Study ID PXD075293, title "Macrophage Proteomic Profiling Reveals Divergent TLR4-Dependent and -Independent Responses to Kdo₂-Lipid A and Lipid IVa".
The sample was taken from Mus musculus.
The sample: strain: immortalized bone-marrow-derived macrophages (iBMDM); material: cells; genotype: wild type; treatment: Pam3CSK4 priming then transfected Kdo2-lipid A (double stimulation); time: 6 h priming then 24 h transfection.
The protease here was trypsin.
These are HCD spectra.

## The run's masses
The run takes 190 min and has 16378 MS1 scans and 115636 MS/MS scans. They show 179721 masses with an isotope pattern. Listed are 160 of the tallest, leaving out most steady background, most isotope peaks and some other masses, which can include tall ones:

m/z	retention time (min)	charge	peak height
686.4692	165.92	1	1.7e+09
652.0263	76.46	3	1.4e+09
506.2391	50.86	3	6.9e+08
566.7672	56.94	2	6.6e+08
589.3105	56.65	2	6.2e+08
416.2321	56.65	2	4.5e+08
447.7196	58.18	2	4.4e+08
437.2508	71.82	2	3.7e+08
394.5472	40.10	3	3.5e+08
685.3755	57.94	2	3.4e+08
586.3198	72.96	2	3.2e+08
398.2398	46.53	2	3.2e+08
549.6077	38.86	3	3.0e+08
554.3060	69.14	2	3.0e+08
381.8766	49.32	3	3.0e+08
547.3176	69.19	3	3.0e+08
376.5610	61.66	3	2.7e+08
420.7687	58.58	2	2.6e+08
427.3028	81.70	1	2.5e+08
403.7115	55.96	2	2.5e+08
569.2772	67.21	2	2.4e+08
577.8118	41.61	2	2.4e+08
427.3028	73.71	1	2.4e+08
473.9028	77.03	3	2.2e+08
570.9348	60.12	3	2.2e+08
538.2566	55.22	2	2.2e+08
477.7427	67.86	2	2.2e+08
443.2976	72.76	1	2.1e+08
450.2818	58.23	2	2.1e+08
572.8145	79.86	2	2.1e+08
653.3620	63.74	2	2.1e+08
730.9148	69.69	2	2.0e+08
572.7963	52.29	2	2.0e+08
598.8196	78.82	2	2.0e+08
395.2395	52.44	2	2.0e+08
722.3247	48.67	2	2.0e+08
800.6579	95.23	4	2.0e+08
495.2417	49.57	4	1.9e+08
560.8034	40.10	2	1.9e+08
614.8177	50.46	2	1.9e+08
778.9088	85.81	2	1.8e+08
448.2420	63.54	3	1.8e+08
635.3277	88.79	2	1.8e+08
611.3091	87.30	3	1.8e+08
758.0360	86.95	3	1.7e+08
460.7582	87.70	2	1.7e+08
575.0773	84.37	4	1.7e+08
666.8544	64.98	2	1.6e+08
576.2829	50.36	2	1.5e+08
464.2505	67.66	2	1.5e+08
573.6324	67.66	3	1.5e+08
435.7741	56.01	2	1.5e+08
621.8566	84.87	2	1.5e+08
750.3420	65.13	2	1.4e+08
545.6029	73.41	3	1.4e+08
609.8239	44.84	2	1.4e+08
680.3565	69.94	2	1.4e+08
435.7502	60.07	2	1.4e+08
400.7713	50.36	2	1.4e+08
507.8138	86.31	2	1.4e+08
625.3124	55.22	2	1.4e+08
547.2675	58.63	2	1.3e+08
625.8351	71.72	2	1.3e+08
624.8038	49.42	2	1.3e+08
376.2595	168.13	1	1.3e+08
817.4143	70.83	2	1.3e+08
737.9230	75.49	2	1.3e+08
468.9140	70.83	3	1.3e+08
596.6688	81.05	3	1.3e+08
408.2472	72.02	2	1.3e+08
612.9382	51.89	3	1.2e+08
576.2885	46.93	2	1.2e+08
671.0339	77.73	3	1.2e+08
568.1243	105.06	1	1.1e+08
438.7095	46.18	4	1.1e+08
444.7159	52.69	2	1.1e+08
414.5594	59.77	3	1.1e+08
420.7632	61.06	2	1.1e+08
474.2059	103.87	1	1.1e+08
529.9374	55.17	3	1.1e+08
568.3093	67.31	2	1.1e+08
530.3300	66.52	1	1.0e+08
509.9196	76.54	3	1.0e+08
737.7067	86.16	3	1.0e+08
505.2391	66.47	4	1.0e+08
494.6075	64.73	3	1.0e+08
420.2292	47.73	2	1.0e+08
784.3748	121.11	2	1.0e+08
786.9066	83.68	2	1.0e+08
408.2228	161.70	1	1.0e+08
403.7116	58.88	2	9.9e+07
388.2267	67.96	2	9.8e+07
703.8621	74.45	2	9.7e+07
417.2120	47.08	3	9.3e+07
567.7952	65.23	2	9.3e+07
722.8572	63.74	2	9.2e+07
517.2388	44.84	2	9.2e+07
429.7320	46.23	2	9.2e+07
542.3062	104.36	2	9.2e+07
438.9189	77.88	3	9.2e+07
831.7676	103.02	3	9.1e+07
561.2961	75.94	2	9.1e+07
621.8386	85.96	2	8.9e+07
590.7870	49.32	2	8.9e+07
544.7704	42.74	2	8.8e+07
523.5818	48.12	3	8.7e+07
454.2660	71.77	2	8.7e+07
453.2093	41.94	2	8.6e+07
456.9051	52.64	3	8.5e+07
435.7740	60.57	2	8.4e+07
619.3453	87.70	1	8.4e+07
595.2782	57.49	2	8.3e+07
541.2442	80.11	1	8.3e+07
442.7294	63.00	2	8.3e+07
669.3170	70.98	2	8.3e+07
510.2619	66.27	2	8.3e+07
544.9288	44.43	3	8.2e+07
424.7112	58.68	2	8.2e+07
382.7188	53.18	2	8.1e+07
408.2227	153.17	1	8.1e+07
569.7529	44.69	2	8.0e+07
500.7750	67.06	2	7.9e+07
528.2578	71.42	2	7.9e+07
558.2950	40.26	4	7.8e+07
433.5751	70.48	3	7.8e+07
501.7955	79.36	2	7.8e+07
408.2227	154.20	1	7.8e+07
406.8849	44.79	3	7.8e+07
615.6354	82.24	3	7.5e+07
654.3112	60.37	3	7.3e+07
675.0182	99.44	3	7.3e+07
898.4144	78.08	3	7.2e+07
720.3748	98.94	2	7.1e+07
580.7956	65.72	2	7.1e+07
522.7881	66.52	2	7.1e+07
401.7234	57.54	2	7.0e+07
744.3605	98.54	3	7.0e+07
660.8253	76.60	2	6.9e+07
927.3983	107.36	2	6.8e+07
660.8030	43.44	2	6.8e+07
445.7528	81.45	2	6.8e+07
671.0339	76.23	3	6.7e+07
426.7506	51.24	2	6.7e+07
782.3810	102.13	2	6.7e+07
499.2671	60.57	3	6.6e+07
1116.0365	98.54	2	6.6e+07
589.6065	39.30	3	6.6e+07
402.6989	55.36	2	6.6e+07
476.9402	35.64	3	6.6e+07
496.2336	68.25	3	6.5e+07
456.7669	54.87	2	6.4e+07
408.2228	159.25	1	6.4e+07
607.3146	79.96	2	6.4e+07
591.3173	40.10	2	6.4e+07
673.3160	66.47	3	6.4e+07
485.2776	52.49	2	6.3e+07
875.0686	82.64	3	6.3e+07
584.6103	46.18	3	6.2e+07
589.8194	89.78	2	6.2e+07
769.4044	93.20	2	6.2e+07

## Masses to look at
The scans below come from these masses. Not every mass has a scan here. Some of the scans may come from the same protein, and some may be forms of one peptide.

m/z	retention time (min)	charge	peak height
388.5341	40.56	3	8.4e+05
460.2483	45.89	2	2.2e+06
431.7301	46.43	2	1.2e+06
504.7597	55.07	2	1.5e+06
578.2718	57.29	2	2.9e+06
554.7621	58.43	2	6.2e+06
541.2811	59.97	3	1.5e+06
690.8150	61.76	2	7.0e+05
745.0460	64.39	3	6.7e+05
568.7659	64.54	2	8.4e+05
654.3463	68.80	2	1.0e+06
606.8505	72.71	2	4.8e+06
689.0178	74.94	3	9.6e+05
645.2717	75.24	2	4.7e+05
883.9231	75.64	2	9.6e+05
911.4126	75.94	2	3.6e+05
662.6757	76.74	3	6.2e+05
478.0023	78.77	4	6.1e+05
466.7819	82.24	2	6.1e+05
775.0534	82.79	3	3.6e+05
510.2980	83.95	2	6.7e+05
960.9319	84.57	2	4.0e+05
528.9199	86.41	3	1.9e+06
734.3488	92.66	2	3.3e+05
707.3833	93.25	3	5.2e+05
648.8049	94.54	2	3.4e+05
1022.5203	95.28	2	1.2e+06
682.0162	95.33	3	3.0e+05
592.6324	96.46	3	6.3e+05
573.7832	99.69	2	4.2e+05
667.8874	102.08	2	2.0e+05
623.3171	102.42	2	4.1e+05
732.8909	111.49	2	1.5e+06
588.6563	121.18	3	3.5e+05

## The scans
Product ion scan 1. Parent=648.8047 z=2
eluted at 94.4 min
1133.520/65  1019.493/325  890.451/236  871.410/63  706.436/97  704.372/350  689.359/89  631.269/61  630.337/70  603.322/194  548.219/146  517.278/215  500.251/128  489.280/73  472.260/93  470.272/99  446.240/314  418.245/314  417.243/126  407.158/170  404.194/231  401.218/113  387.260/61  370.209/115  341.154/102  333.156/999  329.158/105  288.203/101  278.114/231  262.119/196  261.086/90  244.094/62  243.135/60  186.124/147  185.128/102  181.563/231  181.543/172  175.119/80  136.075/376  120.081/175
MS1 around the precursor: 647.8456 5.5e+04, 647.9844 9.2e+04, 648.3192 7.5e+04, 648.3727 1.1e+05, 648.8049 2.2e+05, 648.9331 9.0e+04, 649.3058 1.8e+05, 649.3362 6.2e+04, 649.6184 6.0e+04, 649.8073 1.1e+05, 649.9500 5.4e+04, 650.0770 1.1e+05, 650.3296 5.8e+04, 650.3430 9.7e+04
Labelled peaks: y1 +R 175.119 | y2 +L 288.203 | y3 +E 417.243 | y4 +W 603.322 | y5 +T 704.372 | y6 +W 890.451 | y7 +E 1019.493 | y8 +N 1133.520 | b2 +YN 278.114 | b3 +E 407.158 | b2-NH3 261.086 | immonium Y 136.075
Leading candidate: YNEWTWELR
Certainty: 99%
Protein: Interferon-induced very large GTPase 1 (Gvin1, Q80SU7)

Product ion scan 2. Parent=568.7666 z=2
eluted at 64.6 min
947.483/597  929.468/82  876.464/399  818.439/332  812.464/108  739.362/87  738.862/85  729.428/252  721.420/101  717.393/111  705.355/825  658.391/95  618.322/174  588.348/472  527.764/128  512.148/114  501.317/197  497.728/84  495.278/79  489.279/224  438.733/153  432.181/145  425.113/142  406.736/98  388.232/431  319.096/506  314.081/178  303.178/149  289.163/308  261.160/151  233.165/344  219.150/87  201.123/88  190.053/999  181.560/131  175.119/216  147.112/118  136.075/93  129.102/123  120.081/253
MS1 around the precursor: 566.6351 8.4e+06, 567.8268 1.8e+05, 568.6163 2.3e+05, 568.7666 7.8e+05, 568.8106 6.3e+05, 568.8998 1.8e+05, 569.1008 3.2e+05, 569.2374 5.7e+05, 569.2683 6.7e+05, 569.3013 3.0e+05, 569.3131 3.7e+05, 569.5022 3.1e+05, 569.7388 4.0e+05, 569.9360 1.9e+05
Labelled peaks: y1 +R 175.119 | y2 +Q 303.178 | y4 +SV 489.279 | y5 +E 618.322 | y6 +S 705.355 | y7 +L 818.439 | y8 +E 947.483 | b1 +(+42.01)-M(+15.99) 190.053 | b2 +E 319.096 | b3 +L 432.181 | y8-H2O 929.468 | internal LS 201.123
Leading candidate: (+42.01)-M(+15.99)ELSESVQR
Certainty: 99%
Protein: COMM domain-containing protein 3 (Commd3, Q63829)

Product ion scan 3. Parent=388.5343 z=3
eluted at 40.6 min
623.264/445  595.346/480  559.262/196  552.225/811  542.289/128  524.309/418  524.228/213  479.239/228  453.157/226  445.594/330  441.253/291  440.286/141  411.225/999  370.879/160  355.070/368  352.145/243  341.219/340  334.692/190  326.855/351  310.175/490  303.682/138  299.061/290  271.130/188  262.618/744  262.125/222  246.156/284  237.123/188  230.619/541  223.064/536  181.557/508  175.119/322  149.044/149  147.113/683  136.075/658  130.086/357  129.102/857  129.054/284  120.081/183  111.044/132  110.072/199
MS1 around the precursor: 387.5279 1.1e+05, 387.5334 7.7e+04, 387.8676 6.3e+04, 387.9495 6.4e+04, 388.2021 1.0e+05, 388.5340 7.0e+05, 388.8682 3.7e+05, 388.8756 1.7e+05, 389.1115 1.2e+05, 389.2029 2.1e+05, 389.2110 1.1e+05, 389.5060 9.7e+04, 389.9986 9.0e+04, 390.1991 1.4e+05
Labelled peaks: y1 +K 147.113 | y2 +Y 310.175 | y3 +T 411.225 | y4 +I 524.309 | y5 +A 595.346 | y1-H2O 129.102 | y1-NH3 130.086 | b4-NH3 453.157 | b5-NH3 552.225 | b6-NH3 623.264 | internal GVAI 341.219 | immonium H 110.072 | immonium Y 136.075
Leading candidate: QM(+15.99)HGVAITYK
Certainty: 99%
Protein: Interferon-induced, double-stranded RNA-activated protein kinase (Eif2ak2, Q03963)

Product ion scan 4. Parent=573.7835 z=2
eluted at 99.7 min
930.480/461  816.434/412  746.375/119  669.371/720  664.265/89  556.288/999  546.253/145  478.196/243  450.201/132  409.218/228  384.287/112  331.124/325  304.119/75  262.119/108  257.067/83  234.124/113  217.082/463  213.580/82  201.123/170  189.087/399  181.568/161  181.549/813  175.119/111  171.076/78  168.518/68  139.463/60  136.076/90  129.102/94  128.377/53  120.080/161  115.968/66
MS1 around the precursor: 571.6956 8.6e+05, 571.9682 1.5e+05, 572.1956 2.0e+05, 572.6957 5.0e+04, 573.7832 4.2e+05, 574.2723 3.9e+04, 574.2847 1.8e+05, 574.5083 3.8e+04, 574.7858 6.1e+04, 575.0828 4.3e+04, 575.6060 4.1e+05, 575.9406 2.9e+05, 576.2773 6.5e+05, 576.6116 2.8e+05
Labelled peaks: y1 +R 175.119 | y3 +SF 409.218 | y4 +F 556.288 | y5 +I 669.371 | y6 +F 816.434 | y7 +N 930.480 | b2 +SE 217.082 | b3 +N 331.124 | b4 +F 478.196 | a2 189.087 | a4 450.201 | internal NF-CO 234.124 | internal NF 262.119 | immonium F 120.080
Leading candidate: SENFIFSFR
Certainty: 99%
Protein: Interferon-induced very large GTPase 1 (Gvin1, Q80SU7)

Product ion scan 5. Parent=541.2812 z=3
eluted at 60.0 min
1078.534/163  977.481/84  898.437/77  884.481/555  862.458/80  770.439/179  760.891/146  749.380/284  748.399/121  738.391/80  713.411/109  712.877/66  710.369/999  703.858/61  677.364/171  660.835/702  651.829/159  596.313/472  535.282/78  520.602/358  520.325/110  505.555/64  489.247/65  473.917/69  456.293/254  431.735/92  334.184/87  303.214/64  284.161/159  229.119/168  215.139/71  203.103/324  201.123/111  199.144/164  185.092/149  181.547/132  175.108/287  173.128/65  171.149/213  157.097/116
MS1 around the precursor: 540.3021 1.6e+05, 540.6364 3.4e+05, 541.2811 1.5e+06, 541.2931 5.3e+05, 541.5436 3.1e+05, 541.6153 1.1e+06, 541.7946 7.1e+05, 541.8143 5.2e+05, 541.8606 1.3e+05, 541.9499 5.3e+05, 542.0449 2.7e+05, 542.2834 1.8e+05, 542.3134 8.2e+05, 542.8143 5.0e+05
Labelled peaks: y2 +KR 303.214 | y6 749.380 | y7 +I 862.458 | y7^2 431.735 | y8 +D 977.481 | y8^2 489.247 | y9 +T 1078.534 | y10^2 +I 596.313 | y11^2 +E 660.835 | y12^2 +V 710.369 | y12^3 473.917 | y13^2 +T 760.891 | b2 +TT 203.103 | y11-H2O^2 651.829 | b2-H2O 185.092 | b3-H2O 284.161 | a2 175.108 | prec-H2O^3 535.282 | internal TV-CO 173.128 | internal TV 201.123 | internal IT 215.139 | internal VE 229.119
Leading candidate: TTVEITDISTEEKR
Certainty: 99%
Protein: Interferon-induced very large GTPase 1 (Gvin1, Q80SU7)

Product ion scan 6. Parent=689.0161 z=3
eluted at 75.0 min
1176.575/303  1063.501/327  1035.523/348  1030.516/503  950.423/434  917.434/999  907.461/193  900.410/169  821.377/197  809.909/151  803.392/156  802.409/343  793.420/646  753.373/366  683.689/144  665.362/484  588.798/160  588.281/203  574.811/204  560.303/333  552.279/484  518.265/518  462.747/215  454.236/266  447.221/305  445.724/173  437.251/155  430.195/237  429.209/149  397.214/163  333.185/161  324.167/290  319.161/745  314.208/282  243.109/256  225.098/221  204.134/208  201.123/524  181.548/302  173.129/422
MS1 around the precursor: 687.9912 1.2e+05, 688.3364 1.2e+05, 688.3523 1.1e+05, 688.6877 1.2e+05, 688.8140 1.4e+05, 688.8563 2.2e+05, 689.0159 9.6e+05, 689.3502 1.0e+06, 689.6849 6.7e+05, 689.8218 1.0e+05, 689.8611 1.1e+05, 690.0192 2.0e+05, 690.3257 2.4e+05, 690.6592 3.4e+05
Labelled peaks: y2 +GK 204.134 | y3 +N(+0.98) 319.161 | y4 +Q 447.221 | y5 +I 560.303 | y7 +NQ 802.409 | y8 +D 917.434 | y9 +L 1030.516 | b2 +SH 225.098 | b3 +V 324.167 | b4 +L 437.251 | b5 +D 552.279 | b6 +L 665.362 | b6^2 333.185 | b7 +Q 793.420 | b7^2 397.214 | b8 +N 907.461 | b8^2 454.236 | b9 +Q 1035.523 | b9^2 518.265 | b10^2 +L 574.811 | b13^2 +DNQ 753.373 | b14^2 +I 809.909 | y4-H2O 429.209 | y4-NH3 430.195 | y8-NH3 900.410 | b8-NH3^2 445.724 | internal QN 243.109
Leading candidate: SHVLDLQNQLDNQIQN(+0.98)GK
Certainty: 99%
Protein: Interferon-induced very large GTPase 1 (Gvin1, Q80SU7)

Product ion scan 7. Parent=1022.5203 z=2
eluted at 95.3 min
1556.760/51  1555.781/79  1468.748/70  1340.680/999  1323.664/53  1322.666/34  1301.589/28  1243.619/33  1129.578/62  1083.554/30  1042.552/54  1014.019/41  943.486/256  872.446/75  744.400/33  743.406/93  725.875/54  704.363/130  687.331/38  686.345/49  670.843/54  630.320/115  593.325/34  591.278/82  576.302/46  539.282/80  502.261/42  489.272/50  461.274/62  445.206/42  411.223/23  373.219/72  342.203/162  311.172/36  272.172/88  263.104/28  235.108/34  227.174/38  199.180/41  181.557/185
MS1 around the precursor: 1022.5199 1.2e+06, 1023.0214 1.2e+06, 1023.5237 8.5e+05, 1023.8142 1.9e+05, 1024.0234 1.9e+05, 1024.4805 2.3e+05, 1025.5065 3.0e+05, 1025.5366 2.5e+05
Labelled peaks: y2 +PR 272.172 | y3 +T 373.219 | y4 +E 502.261 | y5 +Q 630.320 | y6 +L 743.406 | y7 +E 872.446 | y8 +A 943.486 | y9 +V 1042.552 | y10 +S 1129.578 | y11 +N 1243.619 | y12 +P 1340.680 | y12^2 670.843 | y13 +Q 1468.748 | y14 +S 1555.781 | b2 +LL 227.174 | b3 +D 342.203 | b4 +F 489.272 | b5 +S 576.302 | b6 +Q 704.363 | y12-H2O 1322.666 | y12-NH3 1323.664 | y13-H2O^2 725.875 | b6-H2O 686.345 | b6-NH3 687.331 | b10-H2O 1083.554 | a2 199.180 | a4 461.274 | internal FS 235.108 | internal DF 263.104
Leading candidate: LLDFSQPNSVAELQETPR
Certainty: 99%
Protein: Interferon-induced very large GTPase 1 (Gvin1, Q80SU7)

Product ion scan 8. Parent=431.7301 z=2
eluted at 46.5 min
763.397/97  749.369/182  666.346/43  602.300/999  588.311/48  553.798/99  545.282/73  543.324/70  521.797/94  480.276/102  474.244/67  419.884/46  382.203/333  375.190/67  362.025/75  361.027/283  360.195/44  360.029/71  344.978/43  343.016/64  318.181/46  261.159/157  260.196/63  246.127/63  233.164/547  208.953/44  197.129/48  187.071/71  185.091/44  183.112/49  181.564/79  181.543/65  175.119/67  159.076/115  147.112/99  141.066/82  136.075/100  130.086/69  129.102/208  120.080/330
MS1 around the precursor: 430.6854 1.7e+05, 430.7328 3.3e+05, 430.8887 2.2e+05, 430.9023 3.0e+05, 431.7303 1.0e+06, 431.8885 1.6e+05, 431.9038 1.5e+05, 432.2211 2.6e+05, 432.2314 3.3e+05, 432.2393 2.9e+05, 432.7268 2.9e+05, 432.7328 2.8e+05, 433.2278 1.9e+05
Labelled peaks: y1 +R 175.119 | y3 +AN 360.195 | y4 +N 474.244 | y5 +A 545.282 | y6 +G 602.300 | y7 +F 749.369 | y7^2 375.190 | b2 +LF 261.159 | b3 +G 318.181 | a2 233.164 | immonium F 120.080
Leading candidate: LFGANANR
Certainty: 99%
Protein: V-type proton ATPase subunit E 1 (Atp6v1e1, P50518)

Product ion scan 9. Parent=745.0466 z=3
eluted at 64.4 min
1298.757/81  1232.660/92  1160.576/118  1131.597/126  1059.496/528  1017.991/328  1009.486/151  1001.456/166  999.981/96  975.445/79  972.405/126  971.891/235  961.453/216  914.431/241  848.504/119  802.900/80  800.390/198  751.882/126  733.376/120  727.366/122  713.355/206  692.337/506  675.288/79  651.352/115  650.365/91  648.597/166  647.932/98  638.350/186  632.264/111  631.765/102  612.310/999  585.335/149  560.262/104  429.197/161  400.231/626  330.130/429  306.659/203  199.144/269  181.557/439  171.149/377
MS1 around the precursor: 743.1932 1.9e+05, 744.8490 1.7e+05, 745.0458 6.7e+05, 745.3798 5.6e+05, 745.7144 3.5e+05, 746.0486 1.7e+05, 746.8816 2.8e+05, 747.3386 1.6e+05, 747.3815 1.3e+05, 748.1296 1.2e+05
Labelled peaks: y3 +PQR 400.231 | y5 +PD 612.310 | y5^2 306.659 | y6 +T 713.355 | y7 +S 800.390 | y8 +N 914.431 | y9 +S 1001.456 | y18^2 961.453 | y19^2 +L 1017.991 | b2 +VV 199.144 | b8 848.504 | b12 1232.660 | y19-NH3^2 1009.486 | b13-H2O^2 651.352 | b15-H2O^2 751.882 | b16-NH3^2 802.900 | a2 171.149
Leading candidate: VVLSLQHAPDATSNSTPDPQR
Certainty: 99%
Protein: Nuclear pore complex protein Nup98-Nup96 (Nup98, Q6PFD9)

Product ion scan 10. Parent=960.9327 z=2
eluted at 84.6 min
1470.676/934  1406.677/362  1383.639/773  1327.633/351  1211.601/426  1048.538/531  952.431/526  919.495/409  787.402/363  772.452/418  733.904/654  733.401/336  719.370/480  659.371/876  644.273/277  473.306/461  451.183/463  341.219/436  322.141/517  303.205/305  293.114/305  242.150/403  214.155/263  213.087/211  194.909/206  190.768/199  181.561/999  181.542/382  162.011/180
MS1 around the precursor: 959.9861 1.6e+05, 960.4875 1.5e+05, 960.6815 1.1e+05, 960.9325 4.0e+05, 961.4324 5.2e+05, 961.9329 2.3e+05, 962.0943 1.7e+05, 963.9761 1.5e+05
Labelled peaks: y3 +GVK 303.205 | y5 +GL 473.306 | y7 +GE 659.371 | y8 +L 772.452 | y9 +M(+15.99) 919.495 | y10 +E 1048.538 | y11 +Y 1211.601 | y13 +GD 1383.639 | y14 +S 1470.676 | b3 +TGY 322.141 | b4 +E 451.183 | y14-CH4SO 1406.677 | prec-NH3^2 952.431 | internal YE 293.114
Leading candidate: TGYESGDYEM(+15.99)LGEGLGVK
Certainty: 99%
Protein: Dynactin subunit 2 (Dctn2, Q99KJ8)

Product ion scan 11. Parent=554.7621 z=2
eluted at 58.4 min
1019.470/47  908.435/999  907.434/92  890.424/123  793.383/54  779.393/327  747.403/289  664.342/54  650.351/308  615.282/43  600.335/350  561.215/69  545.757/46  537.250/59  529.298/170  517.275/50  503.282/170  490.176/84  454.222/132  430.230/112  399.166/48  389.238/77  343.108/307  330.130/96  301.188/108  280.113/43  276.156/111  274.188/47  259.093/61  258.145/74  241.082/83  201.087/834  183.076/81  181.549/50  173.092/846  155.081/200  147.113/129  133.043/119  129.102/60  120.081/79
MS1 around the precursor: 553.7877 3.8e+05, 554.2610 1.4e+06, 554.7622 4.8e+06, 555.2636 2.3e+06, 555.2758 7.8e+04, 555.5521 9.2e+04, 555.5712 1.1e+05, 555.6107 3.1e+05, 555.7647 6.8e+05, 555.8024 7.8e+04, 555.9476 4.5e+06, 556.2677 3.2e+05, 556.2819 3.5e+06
Labelled peaks: y1 +K 147.113 | y2 +E 276.156 | y3 +I 389.238 | y4 +N 503.282 | y5 +F 650.351 | y6 +E 779.393 | y7 +E 908.435 | b2 +AE 201.087 | b3 +E 330.130 | y1-H2O 129.102 | y2-H2O 258.145 | y7-H2O 890.424 | y8-H2O 1019.470 | b2-H2O 183.076 | a2 173.092 | prec-H2O^2 545.757 | internal EE-H2O 241.082 | internal EE 259.093 | immonium F 120.081
Leading candidate: AEEEFNIEK
Certainty: 99%
Protein: V-type proton ATPase subunit E 1 (Atp6v1e1, P50518) (or a close relative)

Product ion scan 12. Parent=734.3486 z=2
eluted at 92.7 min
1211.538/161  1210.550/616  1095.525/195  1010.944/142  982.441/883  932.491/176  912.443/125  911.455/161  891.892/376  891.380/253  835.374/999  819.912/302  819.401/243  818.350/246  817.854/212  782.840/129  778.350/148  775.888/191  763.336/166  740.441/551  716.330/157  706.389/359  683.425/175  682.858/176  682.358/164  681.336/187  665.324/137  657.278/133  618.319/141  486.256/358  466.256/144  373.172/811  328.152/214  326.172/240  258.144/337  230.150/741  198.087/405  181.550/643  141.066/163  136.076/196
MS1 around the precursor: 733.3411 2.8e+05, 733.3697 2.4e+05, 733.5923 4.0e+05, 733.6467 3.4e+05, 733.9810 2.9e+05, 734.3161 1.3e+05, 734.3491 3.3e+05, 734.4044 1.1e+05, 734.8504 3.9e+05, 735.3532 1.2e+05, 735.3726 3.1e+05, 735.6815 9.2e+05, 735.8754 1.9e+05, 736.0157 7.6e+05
Labelled peaks: y5 618.319 | y6 +C(+57.02) 778.350 | y7 +G 835.374 | y8 +F 982.441 | y9 +L 1095.525 | y10 +D 1210.550 | b2 +(+57.02)-SL 258.144 | b3 +D 373.172 | b4 +L 486.256 | y7-NH3 818.350 | a2 230.150
Leading candidate: (+57.02)-SLDLFGC(+57.02)EVTNR
Certainty: 70%
Protein: Acidic leucine-rich nuclear phosphoprotein 32 family member B (Anp32b, Q9EST5), if the peptide is right

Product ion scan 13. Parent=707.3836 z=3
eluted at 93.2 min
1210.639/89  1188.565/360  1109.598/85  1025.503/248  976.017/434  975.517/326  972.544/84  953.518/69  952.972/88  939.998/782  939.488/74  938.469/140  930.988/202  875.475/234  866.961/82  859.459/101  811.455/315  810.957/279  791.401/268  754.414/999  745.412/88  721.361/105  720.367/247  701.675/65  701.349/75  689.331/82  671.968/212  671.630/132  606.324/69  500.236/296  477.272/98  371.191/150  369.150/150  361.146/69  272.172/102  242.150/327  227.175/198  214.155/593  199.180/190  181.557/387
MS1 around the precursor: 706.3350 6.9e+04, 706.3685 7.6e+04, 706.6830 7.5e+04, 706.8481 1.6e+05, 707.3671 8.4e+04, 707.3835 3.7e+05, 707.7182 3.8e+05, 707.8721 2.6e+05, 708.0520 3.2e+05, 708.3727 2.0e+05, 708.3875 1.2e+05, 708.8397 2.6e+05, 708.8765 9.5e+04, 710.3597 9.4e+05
Labelled peaks: y7 745.412 | y8 +N 859.459 | y9 +L 972.544 | y10 +H 1109.598 | y11 +T 1210.639 | y14^2 +PSL 754.414 | y15^2 +L 810.957 | y16^2 +E 875.475 | y17^2 +E 939.998 | y18^2 +A 975.517 | b2 +(+57.02)-LA 242.150 | b3 +E 371.191 | b4 +E 500.236 | y16-NH3^2 866.961 | a2 214.155 | y15^2 iso1 811.455 | y18^2 iso1 976.017
Leading candidate: (+57.02)-LAEELPSLTHLNLSGNNLK
Certainty: 85%
Protein: Acidic leucine-rich nuclear phosphoprotein 32 family member B (Anp32b, Q9EST5)

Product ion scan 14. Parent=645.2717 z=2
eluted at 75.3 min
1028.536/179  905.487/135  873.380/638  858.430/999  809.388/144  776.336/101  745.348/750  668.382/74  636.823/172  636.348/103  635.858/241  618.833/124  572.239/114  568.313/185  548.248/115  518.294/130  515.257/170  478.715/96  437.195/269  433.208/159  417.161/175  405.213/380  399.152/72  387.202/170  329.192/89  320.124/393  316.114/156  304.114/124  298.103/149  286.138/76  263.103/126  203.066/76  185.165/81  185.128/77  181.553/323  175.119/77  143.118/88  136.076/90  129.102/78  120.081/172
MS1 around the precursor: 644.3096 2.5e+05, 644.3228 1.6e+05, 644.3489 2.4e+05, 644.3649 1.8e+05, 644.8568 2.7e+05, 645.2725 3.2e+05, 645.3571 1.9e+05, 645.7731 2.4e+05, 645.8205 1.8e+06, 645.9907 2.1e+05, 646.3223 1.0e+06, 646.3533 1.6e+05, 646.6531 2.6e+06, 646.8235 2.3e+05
Labelled peaks: y4 572.239 | y6 +GF 776.336 | y7 +P 873.380 | y7^2 437.195 | b3 +(+42.01)-ASD 316.114 | b4 +T 417.161 | y1-H2O 129.102 | y7-CH4SO 809.388 | y8-H2O^2 478.715 | b3-H2O 298.103 | b4-H2O 399.152 | internal SDT 304.114 | immonium F 120.081 | immonium Y 136.076
Leading candidate: (+42.01)-ASDTPGFYM(+15.99)DK
Certainty: 90%
Protein: Interferon-induced, double-stranded RNA-activated protein kinase (Eif2ak2, Q03963)
Probable co-eluting peptide: FDGILTEGEGPR, 2+, precursor 645.82. Ions: y1 175.119 | b2 263.103 | b3 320.124 | y3 329.192 | b4 433.208 | y5 515.257 | y7 745.348 | y8 858.430 | y10 1028.536

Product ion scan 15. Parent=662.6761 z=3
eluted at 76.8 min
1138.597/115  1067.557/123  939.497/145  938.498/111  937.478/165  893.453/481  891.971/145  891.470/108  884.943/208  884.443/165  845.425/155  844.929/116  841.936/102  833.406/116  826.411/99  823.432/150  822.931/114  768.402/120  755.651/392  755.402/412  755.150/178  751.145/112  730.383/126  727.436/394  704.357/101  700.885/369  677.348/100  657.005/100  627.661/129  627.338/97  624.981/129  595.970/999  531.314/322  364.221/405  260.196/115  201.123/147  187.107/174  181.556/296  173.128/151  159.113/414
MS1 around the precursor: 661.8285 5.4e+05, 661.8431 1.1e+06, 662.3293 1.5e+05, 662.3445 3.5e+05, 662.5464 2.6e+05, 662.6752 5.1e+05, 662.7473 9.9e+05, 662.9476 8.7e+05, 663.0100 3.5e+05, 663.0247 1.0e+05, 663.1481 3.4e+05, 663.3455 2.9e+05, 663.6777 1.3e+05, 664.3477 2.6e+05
Labelled peaks: y15^2 844.929 | y16^2 +P 893.453 | y16^3 595.970 | y17^3 +S 624.981 | b2 +IS 201.123 | b16^2 884.943 | y16-H2O^2 884.443 | a2 173.128 | prec-NH3^3 657.005 | y15^2 iso1 845.425
Leading candidate: ISPSC(+57.02)LFVHQNVGEVTAK
Certainty: 60%
Protein: Interferon-induced very large GTPase 1 (Gvin1, Q80SU7), if the peptide is right

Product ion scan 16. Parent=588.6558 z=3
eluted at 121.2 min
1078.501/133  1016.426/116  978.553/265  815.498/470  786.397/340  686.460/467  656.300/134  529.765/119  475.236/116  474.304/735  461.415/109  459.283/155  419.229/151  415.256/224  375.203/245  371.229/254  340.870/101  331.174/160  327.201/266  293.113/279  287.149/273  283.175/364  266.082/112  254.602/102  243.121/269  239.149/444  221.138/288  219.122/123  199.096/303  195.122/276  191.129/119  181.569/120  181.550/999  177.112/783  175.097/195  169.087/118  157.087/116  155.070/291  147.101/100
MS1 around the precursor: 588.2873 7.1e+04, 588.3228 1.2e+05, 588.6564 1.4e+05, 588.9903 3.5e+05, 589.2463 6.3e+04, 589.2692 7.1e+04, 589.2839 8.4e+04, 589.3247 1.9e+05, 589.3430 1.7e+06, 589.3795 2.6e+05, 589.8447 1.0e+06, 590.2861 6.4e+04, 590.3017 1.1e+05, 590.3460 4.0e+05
Labelled peaks: -
Leading candidate: unassigned

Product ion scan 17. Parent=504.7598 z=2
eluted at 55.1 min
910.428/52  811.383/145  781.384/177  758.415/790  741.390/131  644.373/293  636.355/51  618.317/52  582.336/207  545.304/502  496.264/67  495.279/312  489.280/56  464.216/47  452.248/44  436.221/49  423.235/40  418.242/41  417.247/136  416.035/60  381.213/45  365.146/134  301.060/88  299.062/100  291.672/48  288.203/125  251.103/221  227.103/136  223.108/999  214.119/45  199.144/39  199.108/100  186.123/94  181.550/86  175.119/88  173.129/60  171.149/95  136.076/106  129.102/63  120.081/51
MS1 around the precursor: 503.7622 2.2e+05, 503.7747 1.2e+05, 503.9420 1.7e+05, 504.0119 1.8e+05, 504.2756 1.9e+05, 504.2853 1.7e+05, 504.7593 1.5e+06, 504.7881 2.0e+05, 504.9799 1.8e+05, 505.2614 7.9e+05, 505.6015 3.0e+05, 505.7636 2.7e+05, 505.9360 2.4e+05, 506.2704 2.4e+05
Labelled peaks: y1 +R 175.119 | y2 +L 288.203 | y3 +E 417.247 | y4 +Q 545.304 | y5 +V 644.373 | y6 +N 758.415 | b2 +SY 251.103 | b3 +N 365.146 | b4 +V 464.216 | y6-NH3 741.390 | a2 223.108 | a4 436.221 | internal NV-CO 186.123 | internal NV 214.119 | immonium Y 136.076
Leading candidate: SYNVQELR
Certainty: 99%
Protein: Interferon-induced very large GTPase 1 (Gvin1, Q80SU7)

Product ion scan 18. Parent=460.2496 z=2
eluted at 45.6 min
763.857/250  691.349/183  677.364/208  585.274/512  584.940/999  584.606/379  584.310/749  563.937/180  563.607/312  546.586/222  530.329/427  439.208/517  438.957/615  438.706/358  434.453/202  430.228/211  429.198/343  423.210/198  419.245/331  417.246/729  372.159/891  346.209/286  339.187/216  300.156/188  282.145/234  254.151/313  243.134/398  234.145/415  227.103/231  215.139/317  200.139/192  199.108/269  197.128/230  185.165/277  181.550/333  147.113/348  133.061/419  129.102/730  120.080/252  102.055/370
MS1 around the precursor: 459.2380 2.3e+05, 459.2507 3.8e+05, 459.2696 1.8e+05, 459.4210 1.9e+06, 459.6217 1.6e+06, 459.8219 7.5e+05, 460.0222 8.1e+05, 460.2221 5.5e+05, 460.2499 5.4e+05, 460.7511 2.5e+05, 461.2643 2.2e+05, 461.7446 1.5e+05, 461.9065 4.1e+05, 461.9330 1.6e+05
Labelled peaks: y1 +K 147.113 | y3 +AQ 346.209 | y4 +A 417.246 | y5 +I 530.329 | y6 +M(+15.99) 677.364 | y6^2 339.187 | b2 +EI 243.134 | y1-H2O 129.102 | b3-H2O 372.159 | a1 102.055 | a2 215.139
Leading candidate: EIM(+15.99)IAAQK
Certainty: 90%
Protein: Cytochrome c oxidase subunit 5B, mitochondrial (Cox5b, P19536)

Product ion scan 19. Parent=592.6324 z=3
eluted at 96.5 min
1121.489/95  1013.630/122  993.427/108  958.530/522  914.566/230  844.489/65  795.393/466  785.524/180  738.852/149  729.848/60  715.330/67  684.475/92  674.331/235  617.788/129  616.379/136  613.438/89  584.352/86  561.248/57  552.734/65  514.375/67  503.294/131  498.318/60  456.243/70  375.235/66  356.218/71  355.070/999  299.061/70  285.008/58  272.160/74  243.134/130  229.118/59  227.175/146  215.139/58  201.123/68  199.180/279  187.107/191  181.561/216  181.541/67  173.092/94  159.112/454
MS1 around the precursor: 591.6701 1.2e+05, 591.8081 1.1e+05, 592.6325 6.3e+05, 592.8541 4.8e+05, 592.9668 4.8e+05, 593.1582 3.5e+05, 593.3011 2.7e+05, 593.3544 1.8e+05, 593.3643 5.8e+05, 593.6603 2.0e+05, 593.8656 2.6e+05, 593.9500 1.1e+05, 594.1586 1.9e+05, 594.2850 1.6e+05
Labelled peaks: y6 715.330 | y8 +DY 993.427 | y9 +Q 1121.489 | y9^2 561.248 | y10^2 +L 617.788 | y11^2 +L 674.331 | y12^2 +E 738.852 | y13^2 +L 795.393 | b2 +SV 187.107 | y9-NH3^2 552.734 | y12-H2O^2 729.848 | a2 159.112 | internal LEL 356.218
Leading candidate: SVLELLQDYSETHNK
Certainty: 99%
Protein: Interferon-induced very large GTPase 1 (Gvin1, Q80SU7)
Probable co-eluting peptide: IINDLLQSLR, 2+, precursor 592.85. Ions: b2 227.175 | y3 375.235 | b4 456.243 | y4 503.294 | y5 616.379 | y7 844.489 | y8 958.530

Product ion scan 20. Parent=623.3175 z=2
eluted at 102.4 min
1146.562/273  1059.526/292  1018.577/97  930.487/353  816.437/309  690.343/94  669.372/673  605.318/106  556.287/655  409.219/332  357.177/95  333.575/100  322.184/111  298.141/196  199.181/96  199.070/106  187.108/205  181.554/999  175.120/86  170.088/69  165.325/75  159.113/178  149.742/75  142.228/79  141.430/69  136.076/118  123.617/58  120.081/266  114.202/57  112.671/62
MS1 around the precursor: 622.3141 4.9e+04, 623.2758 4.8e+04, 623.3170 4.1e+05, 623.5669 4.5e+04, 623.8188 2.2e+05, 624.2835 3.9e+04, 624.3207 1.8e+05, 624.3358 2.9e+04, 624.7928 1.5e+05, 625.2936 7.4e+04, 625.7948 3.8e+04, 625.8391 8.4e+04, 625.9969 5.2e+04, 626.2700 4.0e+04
Against scan 4, the neutral mass is about 99.07 Da heavier. The peaks in common include scan 4's y1, y3, y4, y5, y6 and y7.
Labelled peaks: y1 +R 175.120 | y2 +F 322.184 | y3 +S 409.219 | y4 +F 556.287 | y5 +I 669.372 | y6 +F 816.437 | y7 +N 930.487 | y8 +E 1059.526 | y9 +S 1146.562 | b2 +VS 187.108 | b6 690.343 | b3-H2O 298.141 | a2 159.113 | immonium F 120.081
Leading candidate: VSENFIFSFR
Certainty: 99%
Protein: Interferon-induced very large GTPase 1 (Gvin1, Q80SU7)

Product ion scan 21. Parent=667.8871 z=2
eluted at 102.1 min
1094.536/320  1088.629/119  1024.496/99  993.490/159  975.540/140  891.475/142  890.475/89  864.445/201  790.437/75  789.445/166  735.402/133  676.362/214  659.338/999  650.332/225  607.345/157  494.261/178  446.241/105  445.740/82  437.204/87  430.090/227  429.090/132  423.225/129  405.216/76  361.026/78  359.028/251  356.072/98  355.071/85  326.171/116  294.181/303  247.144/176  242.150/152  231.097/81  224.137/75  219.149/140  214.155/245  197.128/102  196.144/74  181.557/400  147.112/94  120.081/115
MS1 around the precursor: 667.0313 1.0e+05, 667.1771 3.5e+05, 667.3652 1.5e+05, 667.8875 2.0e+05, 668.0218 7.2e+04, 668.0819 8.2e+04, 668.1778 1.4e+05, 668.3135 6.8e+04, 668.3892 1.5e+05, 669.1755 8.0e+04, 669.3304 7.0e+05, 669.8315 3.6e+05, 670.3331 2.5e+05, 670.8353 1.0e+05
Labelled peaks: y1 +K 147.112 | y7 676.362 | y8 +L 789.445 | y10 +SV 975.540 | y11 +L 1088.629 | b2 +FV 247.144 | y7-NH3 659.338 | a2 219.149 | immonium F 120.081
Leading candidate: FVLSVLGLQSSGK
Certainty: 85%
Protein: Interferon-induced very large GTPase 1 (Gvin1, Q80SU7)

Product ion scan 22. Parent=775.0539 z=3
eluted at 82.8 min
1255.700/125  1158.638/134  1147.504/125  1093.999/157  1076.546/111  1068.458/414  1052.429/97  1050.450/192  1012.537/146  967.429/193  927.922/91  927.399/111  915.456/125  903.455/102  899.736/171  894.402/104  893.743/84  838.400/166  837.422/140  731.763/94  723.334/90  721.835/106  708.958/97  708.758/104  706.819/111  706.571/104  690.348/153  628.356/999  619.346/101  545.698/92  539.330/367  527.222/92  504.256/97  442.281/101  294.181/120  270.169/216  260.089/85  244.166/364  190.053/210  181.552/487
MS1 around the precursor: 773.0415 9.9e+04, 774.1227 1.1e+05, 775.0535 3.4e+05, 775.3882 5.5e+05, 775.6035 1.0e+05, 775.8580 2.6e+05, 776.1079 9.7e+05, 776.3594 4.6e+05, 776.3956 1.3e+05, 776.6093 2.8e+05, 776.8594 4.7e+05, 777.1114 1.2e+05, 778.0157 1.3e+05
Labelled peaks: y2 +PK 244.166 | y10 1158.638 | y11 +P 1255.700 | y11^2 628.356 | b10 1068.458 | y11-H2O^2 619.346 | b10-H2O 1050.450 | b11-H2O 1147.504
Leading candidate: QPPPDSSEETPPTTQNFIIPK
Certainty: 60%
Protein: Serine/threonine-protein phosphatase 2A activator (Ptpa, P58389), if the peptide is right

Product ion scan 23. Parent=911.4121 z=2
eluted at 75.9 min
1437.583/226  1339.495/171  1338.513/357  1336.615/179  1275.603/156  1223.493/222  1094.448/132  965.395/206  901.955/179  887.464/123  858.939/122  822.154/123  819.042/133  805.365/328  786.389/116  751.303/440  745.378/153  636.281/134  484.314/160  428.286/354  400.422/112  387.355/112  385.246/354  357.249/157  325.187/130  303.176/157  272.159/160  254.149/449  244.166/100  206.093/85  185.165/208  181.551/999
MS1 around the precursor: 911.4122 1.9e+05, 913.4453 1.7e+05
Labelled peaks: y2 +QR 303.176 | y5 +AM(+15.99)D 636.281 | y6 +D 751.303 | y8 +DV 965.395 | y9 +E 1094.448 | y10 +E 1223.493 | y11 +D 1338.513 | y12 +V 1437.583 | b3 +ASL 272.159 | b4 +L 385.246 | b5 +V 484.314 | b3-H2O 254.149 | a3 244.166 | a4 357.249
Leading candidate: ASLLVDEEDVDAM(+15.99)DQR
Certainty: 99%
Protein: Nuclear pore complex protein Nup98-Nup96 (Nup98, Q6PFD9)

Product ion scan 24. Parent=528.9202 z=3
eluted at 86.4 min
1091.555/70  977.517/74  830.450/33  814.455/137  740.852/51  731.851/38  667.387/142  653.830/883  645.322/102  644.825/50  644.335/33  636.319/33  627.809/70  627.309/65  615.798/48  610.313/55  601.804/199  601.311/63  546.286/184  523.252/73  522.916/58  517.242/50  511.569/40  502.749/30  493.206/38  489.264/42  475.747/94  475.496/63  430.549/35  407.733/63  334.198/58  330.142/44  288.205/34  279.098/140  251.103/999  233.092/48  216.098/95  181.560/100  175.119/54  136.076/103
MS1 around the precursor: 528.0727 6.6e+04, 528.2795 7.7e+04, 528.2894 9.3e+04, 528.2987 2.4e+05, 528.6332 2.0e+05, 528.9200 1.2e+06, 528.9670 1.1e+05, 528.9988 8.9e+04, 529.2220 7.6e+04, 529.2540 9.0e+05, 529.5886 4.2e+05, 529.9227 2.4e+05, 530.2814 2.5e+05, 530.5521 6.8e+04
Labelled peaks: y1 +R 175.119 | y2 +L 288.205 | y5 +HEI 667.387 | y5^2 334.198 | y6 +F 814.455 | y6^2 407.733 | y7 +Y 977.517 | y7^2 489.264 | y8 +N 1091.555 | y8^2 546.286 | y9^2 +Q 610.313 | y10^2 +S 653.830 | b2 +DY 279.098 | y9-H2O^2 601.311 | y9-NH3^2 601.804 | y10-H2O^2 644.825 | y10-NH3^2 645.322 | a2 251.103 | prec-H2O^3 522.916 | internal SQ 216.098 | internal SQN 330.142 | internal YSQN 493.206 | immonium Y 136.076 | prec-H2O^3 iso1 523.252
Leading candidate: DYSQNYFHEILR
Certainty: 99%
Protein: Interferon-induced very large GTPase 1 (Gvin1, Q80SU7)

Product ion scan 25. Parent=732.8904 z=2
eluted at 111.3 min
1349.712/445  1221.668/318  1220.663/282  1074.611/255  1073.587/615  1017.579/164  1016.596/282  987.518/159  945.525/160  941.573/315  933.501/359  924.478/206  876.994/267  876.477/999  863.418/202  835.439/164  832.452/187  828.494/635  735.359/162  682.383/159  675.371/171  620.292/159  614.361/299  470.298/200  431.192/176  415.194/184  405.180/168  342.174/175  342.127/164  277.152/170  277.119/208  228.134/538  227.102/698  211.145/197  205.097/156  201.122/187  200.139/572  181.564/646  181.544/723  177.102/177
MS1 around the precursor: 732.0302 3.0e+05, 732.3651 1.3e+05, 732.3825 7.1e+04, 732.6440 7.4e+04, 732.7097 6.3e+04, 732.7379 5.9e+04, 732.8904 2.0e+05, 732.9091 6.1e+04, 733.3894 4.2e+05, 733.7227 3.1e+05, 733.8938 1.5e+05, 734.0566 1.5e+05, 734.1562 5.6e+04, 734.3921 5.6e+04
Labelled peaks: b4 470.298 | b7 +TNF 832.452 | b8 +L 945.525 | b9 +A 1016.596 | b10 +G 1073.587 | b11 +F 1220.663 | b12 +E 1349.712 | b12^2 675.371 | y2-H2O 227.102 | y4-H2O 431.192 | b11 iso1 1221.668
Leading candidate: KEIVTNFLAGFEP
Certainty: 99%
Protein: ATP synthase F(1) complex subunit alpha, mitochondrial (Atp5f1a, Q03265)

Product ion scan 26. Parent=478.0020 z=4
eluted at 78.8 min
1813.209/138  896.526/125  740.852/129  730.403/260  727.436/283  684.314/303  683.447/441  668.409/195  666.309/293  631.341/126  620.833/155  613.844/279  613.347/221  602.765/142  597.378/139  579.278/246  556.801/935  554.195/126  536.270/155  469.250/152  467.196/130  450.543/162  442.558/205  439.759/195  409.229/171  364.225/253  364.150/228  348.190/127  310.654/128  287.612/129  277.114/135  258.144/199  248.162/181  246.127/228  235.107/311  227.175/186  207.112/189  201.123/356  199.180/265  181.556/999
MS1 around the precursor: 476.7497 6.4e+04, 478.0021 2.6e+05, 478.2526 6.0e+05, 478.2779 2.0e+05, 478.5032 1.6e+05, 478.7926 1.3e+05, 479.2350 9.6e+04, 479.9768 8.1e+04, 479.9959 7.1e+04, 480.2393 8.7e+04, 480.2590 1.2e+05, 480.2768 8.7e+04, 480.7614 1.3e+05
Labelled peaks: y2 +TK 248.162 | y5 +HVL 597.378 | y6 +A 668.409 | y8 +EV 896.526 | y10^2 +SE 556.801 | y11^2 +L 613.347 | y11^3 409.229 | b6 684.314 | y8-H2O^2 439.759 | b5-NH3 554.195 | b5-H2O^2 277.114 | b6-H2O 666.309 | y11^2 iso1 613.844
Leading candidate: QHM(+15.99)GTLLSEEVAHVLTK
Certainty: 90%
Protein: Interferon-induced very large GTPase 1 (Gvin1, Q80SU7)

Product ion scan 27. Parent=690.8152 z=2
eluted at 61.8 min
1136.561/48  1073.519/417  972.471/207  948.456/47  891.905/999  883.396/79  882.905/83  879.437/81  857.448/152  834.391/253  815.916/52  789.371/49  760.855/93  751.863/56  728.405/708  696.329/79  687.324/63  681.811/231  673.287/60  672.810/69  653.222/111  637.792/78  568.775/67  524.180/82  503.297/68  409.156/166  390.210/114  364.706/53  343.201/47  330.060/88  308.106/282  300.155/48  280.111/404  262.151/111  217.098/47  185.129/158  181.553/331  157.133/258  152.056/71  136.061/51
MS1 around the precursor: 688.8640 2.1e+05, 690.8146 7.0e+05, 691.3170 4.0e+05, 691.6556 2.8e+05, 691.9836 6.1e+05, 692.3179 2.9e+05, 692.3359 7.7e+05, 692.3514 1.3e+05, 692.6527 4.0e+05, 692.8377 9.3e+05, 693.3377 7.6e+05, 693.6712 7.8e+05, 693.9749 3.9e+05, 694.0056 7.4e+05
Labelled peaks: y2 +SR 262.151 | y3 +Q 390.210 | y4 +L 503.297 | y6 +PQ 728.405 | y6^2 364.706 | y7 +E 857.448 | y8 +D 972.471 | y9 +T 1073.519 | b2 +C(+57.02)F 308.106 | b3 +T 409.156 | b4 +D 524.180 | b5 +E 653.222 | a2 280.111 | prec-H2O^2 681.811
Leading candidate: C(+57.02)FTDEPQLQSR
Certainty: 99%
Protein: Interferon-induced very large GTPase 1 (Gvin1, Q80SU7)

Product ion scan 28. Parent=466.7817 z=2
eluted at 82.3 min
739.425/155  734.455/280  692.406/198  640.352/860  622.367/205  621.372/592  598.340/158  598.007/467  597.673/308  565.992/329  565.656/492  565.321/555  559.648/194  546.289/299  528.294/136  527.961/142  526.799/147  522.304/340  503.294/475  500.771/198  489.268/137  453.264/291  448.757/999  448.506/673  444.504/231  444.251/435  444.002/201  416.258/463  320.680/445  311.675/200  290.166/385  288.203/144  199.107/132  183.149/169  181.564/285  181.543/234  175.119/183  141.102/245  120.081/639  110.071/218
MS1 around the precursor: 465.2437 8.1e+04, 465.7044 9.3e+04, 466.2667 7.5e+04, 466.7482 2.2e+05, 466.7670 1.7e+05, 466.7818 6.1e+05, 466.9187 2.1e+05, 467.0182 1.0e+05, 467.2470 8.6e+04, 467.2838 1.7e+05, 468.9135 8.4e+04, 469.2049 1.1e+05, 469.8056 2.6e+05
Labelled peaks: y1 +R 175.119 | y2 +I 288.203 | y4 +SF 522.304 | y5 +V 621.372 | y6 +I 734.455 | y7^2 +P 416.258 | b2 +TP 199.107 | immonium F 120.081
Leading candidate: TPIVSFIR
Certainty: 99%
Protein: Interferon-induced very large GTPase 1 (Gvin1, Q80SU7)

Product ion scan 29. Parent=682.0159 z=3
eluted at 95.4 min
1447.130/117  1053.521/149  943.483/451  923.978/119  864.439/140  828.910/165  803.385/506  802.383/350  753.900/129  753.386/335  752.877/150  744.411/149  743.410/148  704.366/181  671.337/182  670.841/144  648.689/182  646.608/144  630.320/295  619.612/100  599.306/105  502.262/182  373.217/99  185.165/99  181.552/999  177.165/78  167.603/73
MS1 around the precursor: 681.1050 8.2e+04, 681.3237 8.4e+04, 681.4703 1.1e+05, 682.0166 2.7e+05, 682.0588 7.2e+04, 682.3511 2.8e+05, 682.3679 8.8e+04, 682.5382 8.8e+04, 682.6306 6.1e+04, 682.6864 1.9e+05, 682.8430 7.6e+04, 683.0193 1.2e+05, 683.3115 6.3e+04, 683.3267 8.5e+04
Same neutral mass as scan 7, at another charge and at about the same time. Recurring here: that scan's b6, y3, y4, y5, y6, y8 and y12^2.
Labelled peaks: y3 +TPR 373.217 | y4 +E 502.262 | y5 +Q 630.320 | y6 +L 743.410 | y8 +AE 943.483 | y12^2 670.841 | b6 704.366 | y12^2 iso1 671.337
Leading candidate: LLDFSQPNSVAELQETPR
Certainty: 90%
Protein: Interferon-induced very large GTPase 1 (Gvin1, Q80SU7)

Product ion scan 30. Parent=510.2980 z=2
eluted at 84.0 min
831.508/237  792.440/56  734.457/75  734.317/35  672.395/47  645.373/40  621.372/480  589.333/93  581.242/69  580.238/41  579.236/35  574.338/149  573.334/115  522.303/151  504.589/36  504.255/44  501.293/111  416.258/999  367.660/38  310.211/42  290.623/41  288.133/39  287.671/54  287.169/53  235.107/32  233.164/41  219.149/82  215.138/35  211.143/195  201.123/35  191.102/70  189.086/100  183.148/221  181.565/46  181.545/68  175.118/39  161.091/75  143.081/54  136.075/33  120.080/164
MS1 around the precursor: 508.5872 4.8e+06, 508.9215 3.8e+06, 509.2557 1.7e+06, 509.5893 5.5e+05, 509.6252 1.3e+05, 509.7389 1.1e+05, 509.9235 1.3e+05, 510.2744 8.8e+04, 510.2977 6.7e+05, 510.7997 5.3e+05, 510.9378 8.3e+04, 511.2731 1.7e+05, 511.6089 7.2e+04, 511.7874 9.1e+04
Compared with scan 28, the neutral mass is about 87.03 Da heavier. The peaks in common include that scan's y1, y4, y5, y6 and y7^2.
Labelled peaks: y1 +R 175.118 | y4 +SFI 522.303 | y5 +V 621.372 | y6 +I 734.457 | y7 +P 831.508 | y7^2 416.258 | b2 +ST 189.086 | a2 161.091 | prec-H2O^2 501.293 | internal PI-CO 183.148 | internal PI 211.143 | internal SF 235.107 | internal PIV 310.211 | immonium F 120.080
Leading candidate: STPIVSFIR
Certainty: 99%
Protein: Interferon-induced very large GTPase 1 (Gvin1, Q80SU7)

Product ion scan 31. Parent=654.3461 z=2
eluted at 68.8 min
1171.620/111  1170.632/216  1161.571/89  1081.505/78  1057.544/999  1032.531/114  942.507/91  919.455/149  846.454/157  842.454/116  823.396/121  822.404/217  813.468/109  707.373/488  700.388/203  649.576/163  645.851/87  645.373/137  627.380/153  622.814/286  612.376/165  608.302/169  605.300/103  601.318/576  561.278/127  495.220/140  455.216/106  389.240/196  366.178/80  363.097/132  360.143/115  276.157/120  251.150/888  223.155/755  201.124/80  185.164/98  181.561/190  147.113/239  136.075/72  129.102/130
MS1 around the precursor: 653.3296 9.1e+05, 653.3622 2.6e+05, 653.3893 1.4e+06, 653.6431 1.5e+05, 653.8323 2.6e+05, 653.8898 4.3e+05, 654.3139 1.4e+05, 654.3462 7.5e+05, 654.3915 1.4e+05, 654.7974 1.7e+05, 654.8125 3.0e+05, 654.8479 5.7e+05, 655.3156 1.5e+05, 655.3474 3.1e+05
Labelled peaks: y1 +K 147.113 | y2 +E 276.157 | y3 +I 389.240 | y5 +PD 601.318 | y6 +V 700.388 | y7 +I 813.468 | y8 +E 942.507 | y9 +D 1057.544 | y10 +I 1170.632 | b2 +HI 251.150 | b3 +D 366.178 | b4 +E 495.220 | b5 +I 608.302 | b6 +V 707.373 | b8 +PD 919.455 | b9 +I 1032.531 | b10 +E 1161.571 | y1-H2O 129.102 | a2 223.155 | internal PDIE 455.216
Leading candidate: HIDEIVPDIEK
Certainty: 99%
Protein: Interferon-induced very large GTPase 1 (Gvin1, Q80SU7)

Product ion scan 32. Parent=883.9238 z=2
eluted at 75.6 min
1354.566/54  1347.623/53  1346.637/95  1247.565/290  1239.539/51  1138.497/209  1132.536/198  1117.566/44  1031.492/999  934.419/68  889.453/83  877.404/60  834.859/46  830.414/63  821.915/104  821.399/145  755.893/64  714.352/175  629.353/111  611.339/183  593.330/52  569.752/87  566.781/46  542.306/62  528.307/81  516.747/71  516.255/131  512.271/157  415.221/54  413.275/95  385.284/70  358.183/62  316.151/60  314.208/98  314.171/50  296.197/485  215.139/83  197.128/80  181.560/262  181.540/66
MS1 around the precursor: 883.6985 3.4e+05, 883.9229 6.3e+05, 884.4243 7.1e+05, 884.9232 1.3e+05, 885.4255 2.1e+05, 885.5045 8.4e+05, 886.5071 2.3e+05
Labelled peaks: y10 1138.497 | y10^2 569.752 | y11 +T 1239.539 | y12 +D 1354.566 | b2 +LT 215.139 | b3 +V 314.208 | b4 +V 413.275 | b5 +D 528.307 | b6 +T 629.353 | b2-H2O 197.128 | b3-H2O 296.197 | b6-H2O 611.339 | a4 385.284 | internal VVD 314.171 | internal VDT 316.151 | internal TVVD 415.221
Leading candidate: LTVVDTP(+15.99)GYGDAINC(+57.02)R
Certainty: 35%
Protein: Septin-2 (Septin2, P42208), if the peptide is right

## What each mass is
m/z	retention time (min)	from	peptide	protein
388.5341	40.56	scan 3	QM(+15.99)HGVAITYK	Eif2ak2
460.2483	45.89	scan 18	EIM(+15.99)IAAQK	Cox5b
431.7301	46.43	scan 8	LFGANANR	Atp6v1e1
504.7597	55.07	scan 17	SYNVQELR	Gvin1
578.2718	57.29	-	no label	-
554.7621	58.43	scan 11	AEEEFNIEK	Atp6v1e1 (or a close relative)
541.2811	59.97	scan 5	TTVEITDISTEEKR	Gvin1
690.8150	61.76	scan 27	C(+57.02)FTDEPQLQSR	Gvin1
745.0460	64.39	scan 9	VVLSLQHAPDATSNSTPDPQR	Nup98
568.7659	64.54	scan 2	(+42.01)-M(+15.99)ELSESVQR	Commd3
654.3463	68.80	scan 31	HIDEIVPDIEK	Gvin1
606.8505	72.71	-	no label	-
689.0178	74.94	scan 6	SHVLDLQNQLDNQIQN(+0.98)GK	Gvin1
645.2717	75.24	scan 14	(+42.01)-ASDTPGFYM(+15.99)DK	Eif2ak2
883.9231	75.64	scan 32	LTVVDTP(+15.99)GYGDAINC(+57.02)R (only a guess)	Septin2, if the peptide is right
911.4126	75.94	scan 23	ASLLVDEEDVDAM(+15.99)DQR	Nup98
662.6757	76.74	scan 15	ISPSC(+57.02)LFVHQNVGEVTAK (uncertain)	Gvin1, if the peptide is right
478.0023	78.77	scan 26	QHM(+15.99)GTLLSEEVAHVLTK	Gvin1
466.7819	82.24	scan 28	TPIVSFIR	Gvin1
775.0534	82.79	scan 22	QPPPDSSEETPPTTQNFIIPK (uncertain)	Ptpa, if the peptide is right
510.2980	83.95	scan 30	STPIVSFIR	Gvin1
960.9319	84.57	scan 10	TGYESGDYEM(+15.99)LGEGLGVK	Dctn2
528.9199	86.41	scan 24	DYSQNYFHEILR	Gvin1
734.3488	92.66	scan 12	(+57.02)-SLDLFGC(+57.02)EVTNR (uncertain)	Anp32b, if the peptide is right
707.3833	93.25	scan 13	(+57.02)-LAEELPSLTHLNLSGNNLK	Anp32b
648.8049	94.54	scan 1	YNEWTWELR	Gvin1
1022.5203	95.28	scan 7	LLDFSQPNSVAELQETPR	Gvin1
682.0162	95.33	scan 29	LLDFSQPNSVAELQETPR	Gvin1
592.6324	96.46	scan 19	SVLELLQDYSETHNK	Gvin1
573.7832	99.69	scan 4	SENFIFSFR	Gvin1
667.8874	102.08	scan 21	FVLSVLGLQSSGK	Gvin1
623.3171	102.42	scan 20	VSENFIFSFR	Gvin1
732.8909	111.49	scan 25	KEIVTNFLAGFEP	Atp5f1a
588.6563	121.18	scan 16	no label	-

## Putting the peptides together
- Scans 1, 4, 5, 6, 7, 17, 19, 20, 21, 24, 26, 27, 28, 29, 30 and 31: 15 peptides of Interferon-induced very large GTPase 1 (Gvin1, Q80SU7). These scans cover residues 6-16, 78-95, 761-774, 782-798, 1054-1062, 1337-1351, 1489-1501, 1693-1700, 1733-1742, 1757-1783, 2001-2012 and 2272-2282 of its 2427 residues. Scan 15 may belong here too.
- Scans 3 and 14: 2 peptides of Interferon-induced, double-stranded RNA-activated protein kinase (Eif2ak2, Q03963). These scans cover residues 2-12 and 18-27 of its 515 residues.
- Scans 8 and 11: 2 peptides of V-type proton ATPase subunit E 1 (Atp6v1e1, P50518). These scans cover residues 34-42 and 215-222 of its 226 residues. 1 of the peptides could also come from a close relative.
- Scans 9 and 23: 2 peptides of Nuclear pore complex protein Nup98-Nup96 (Nup98, Q6PFD9). These scans cover residues 996-1011 and 1756-1776 of its 1816 residues.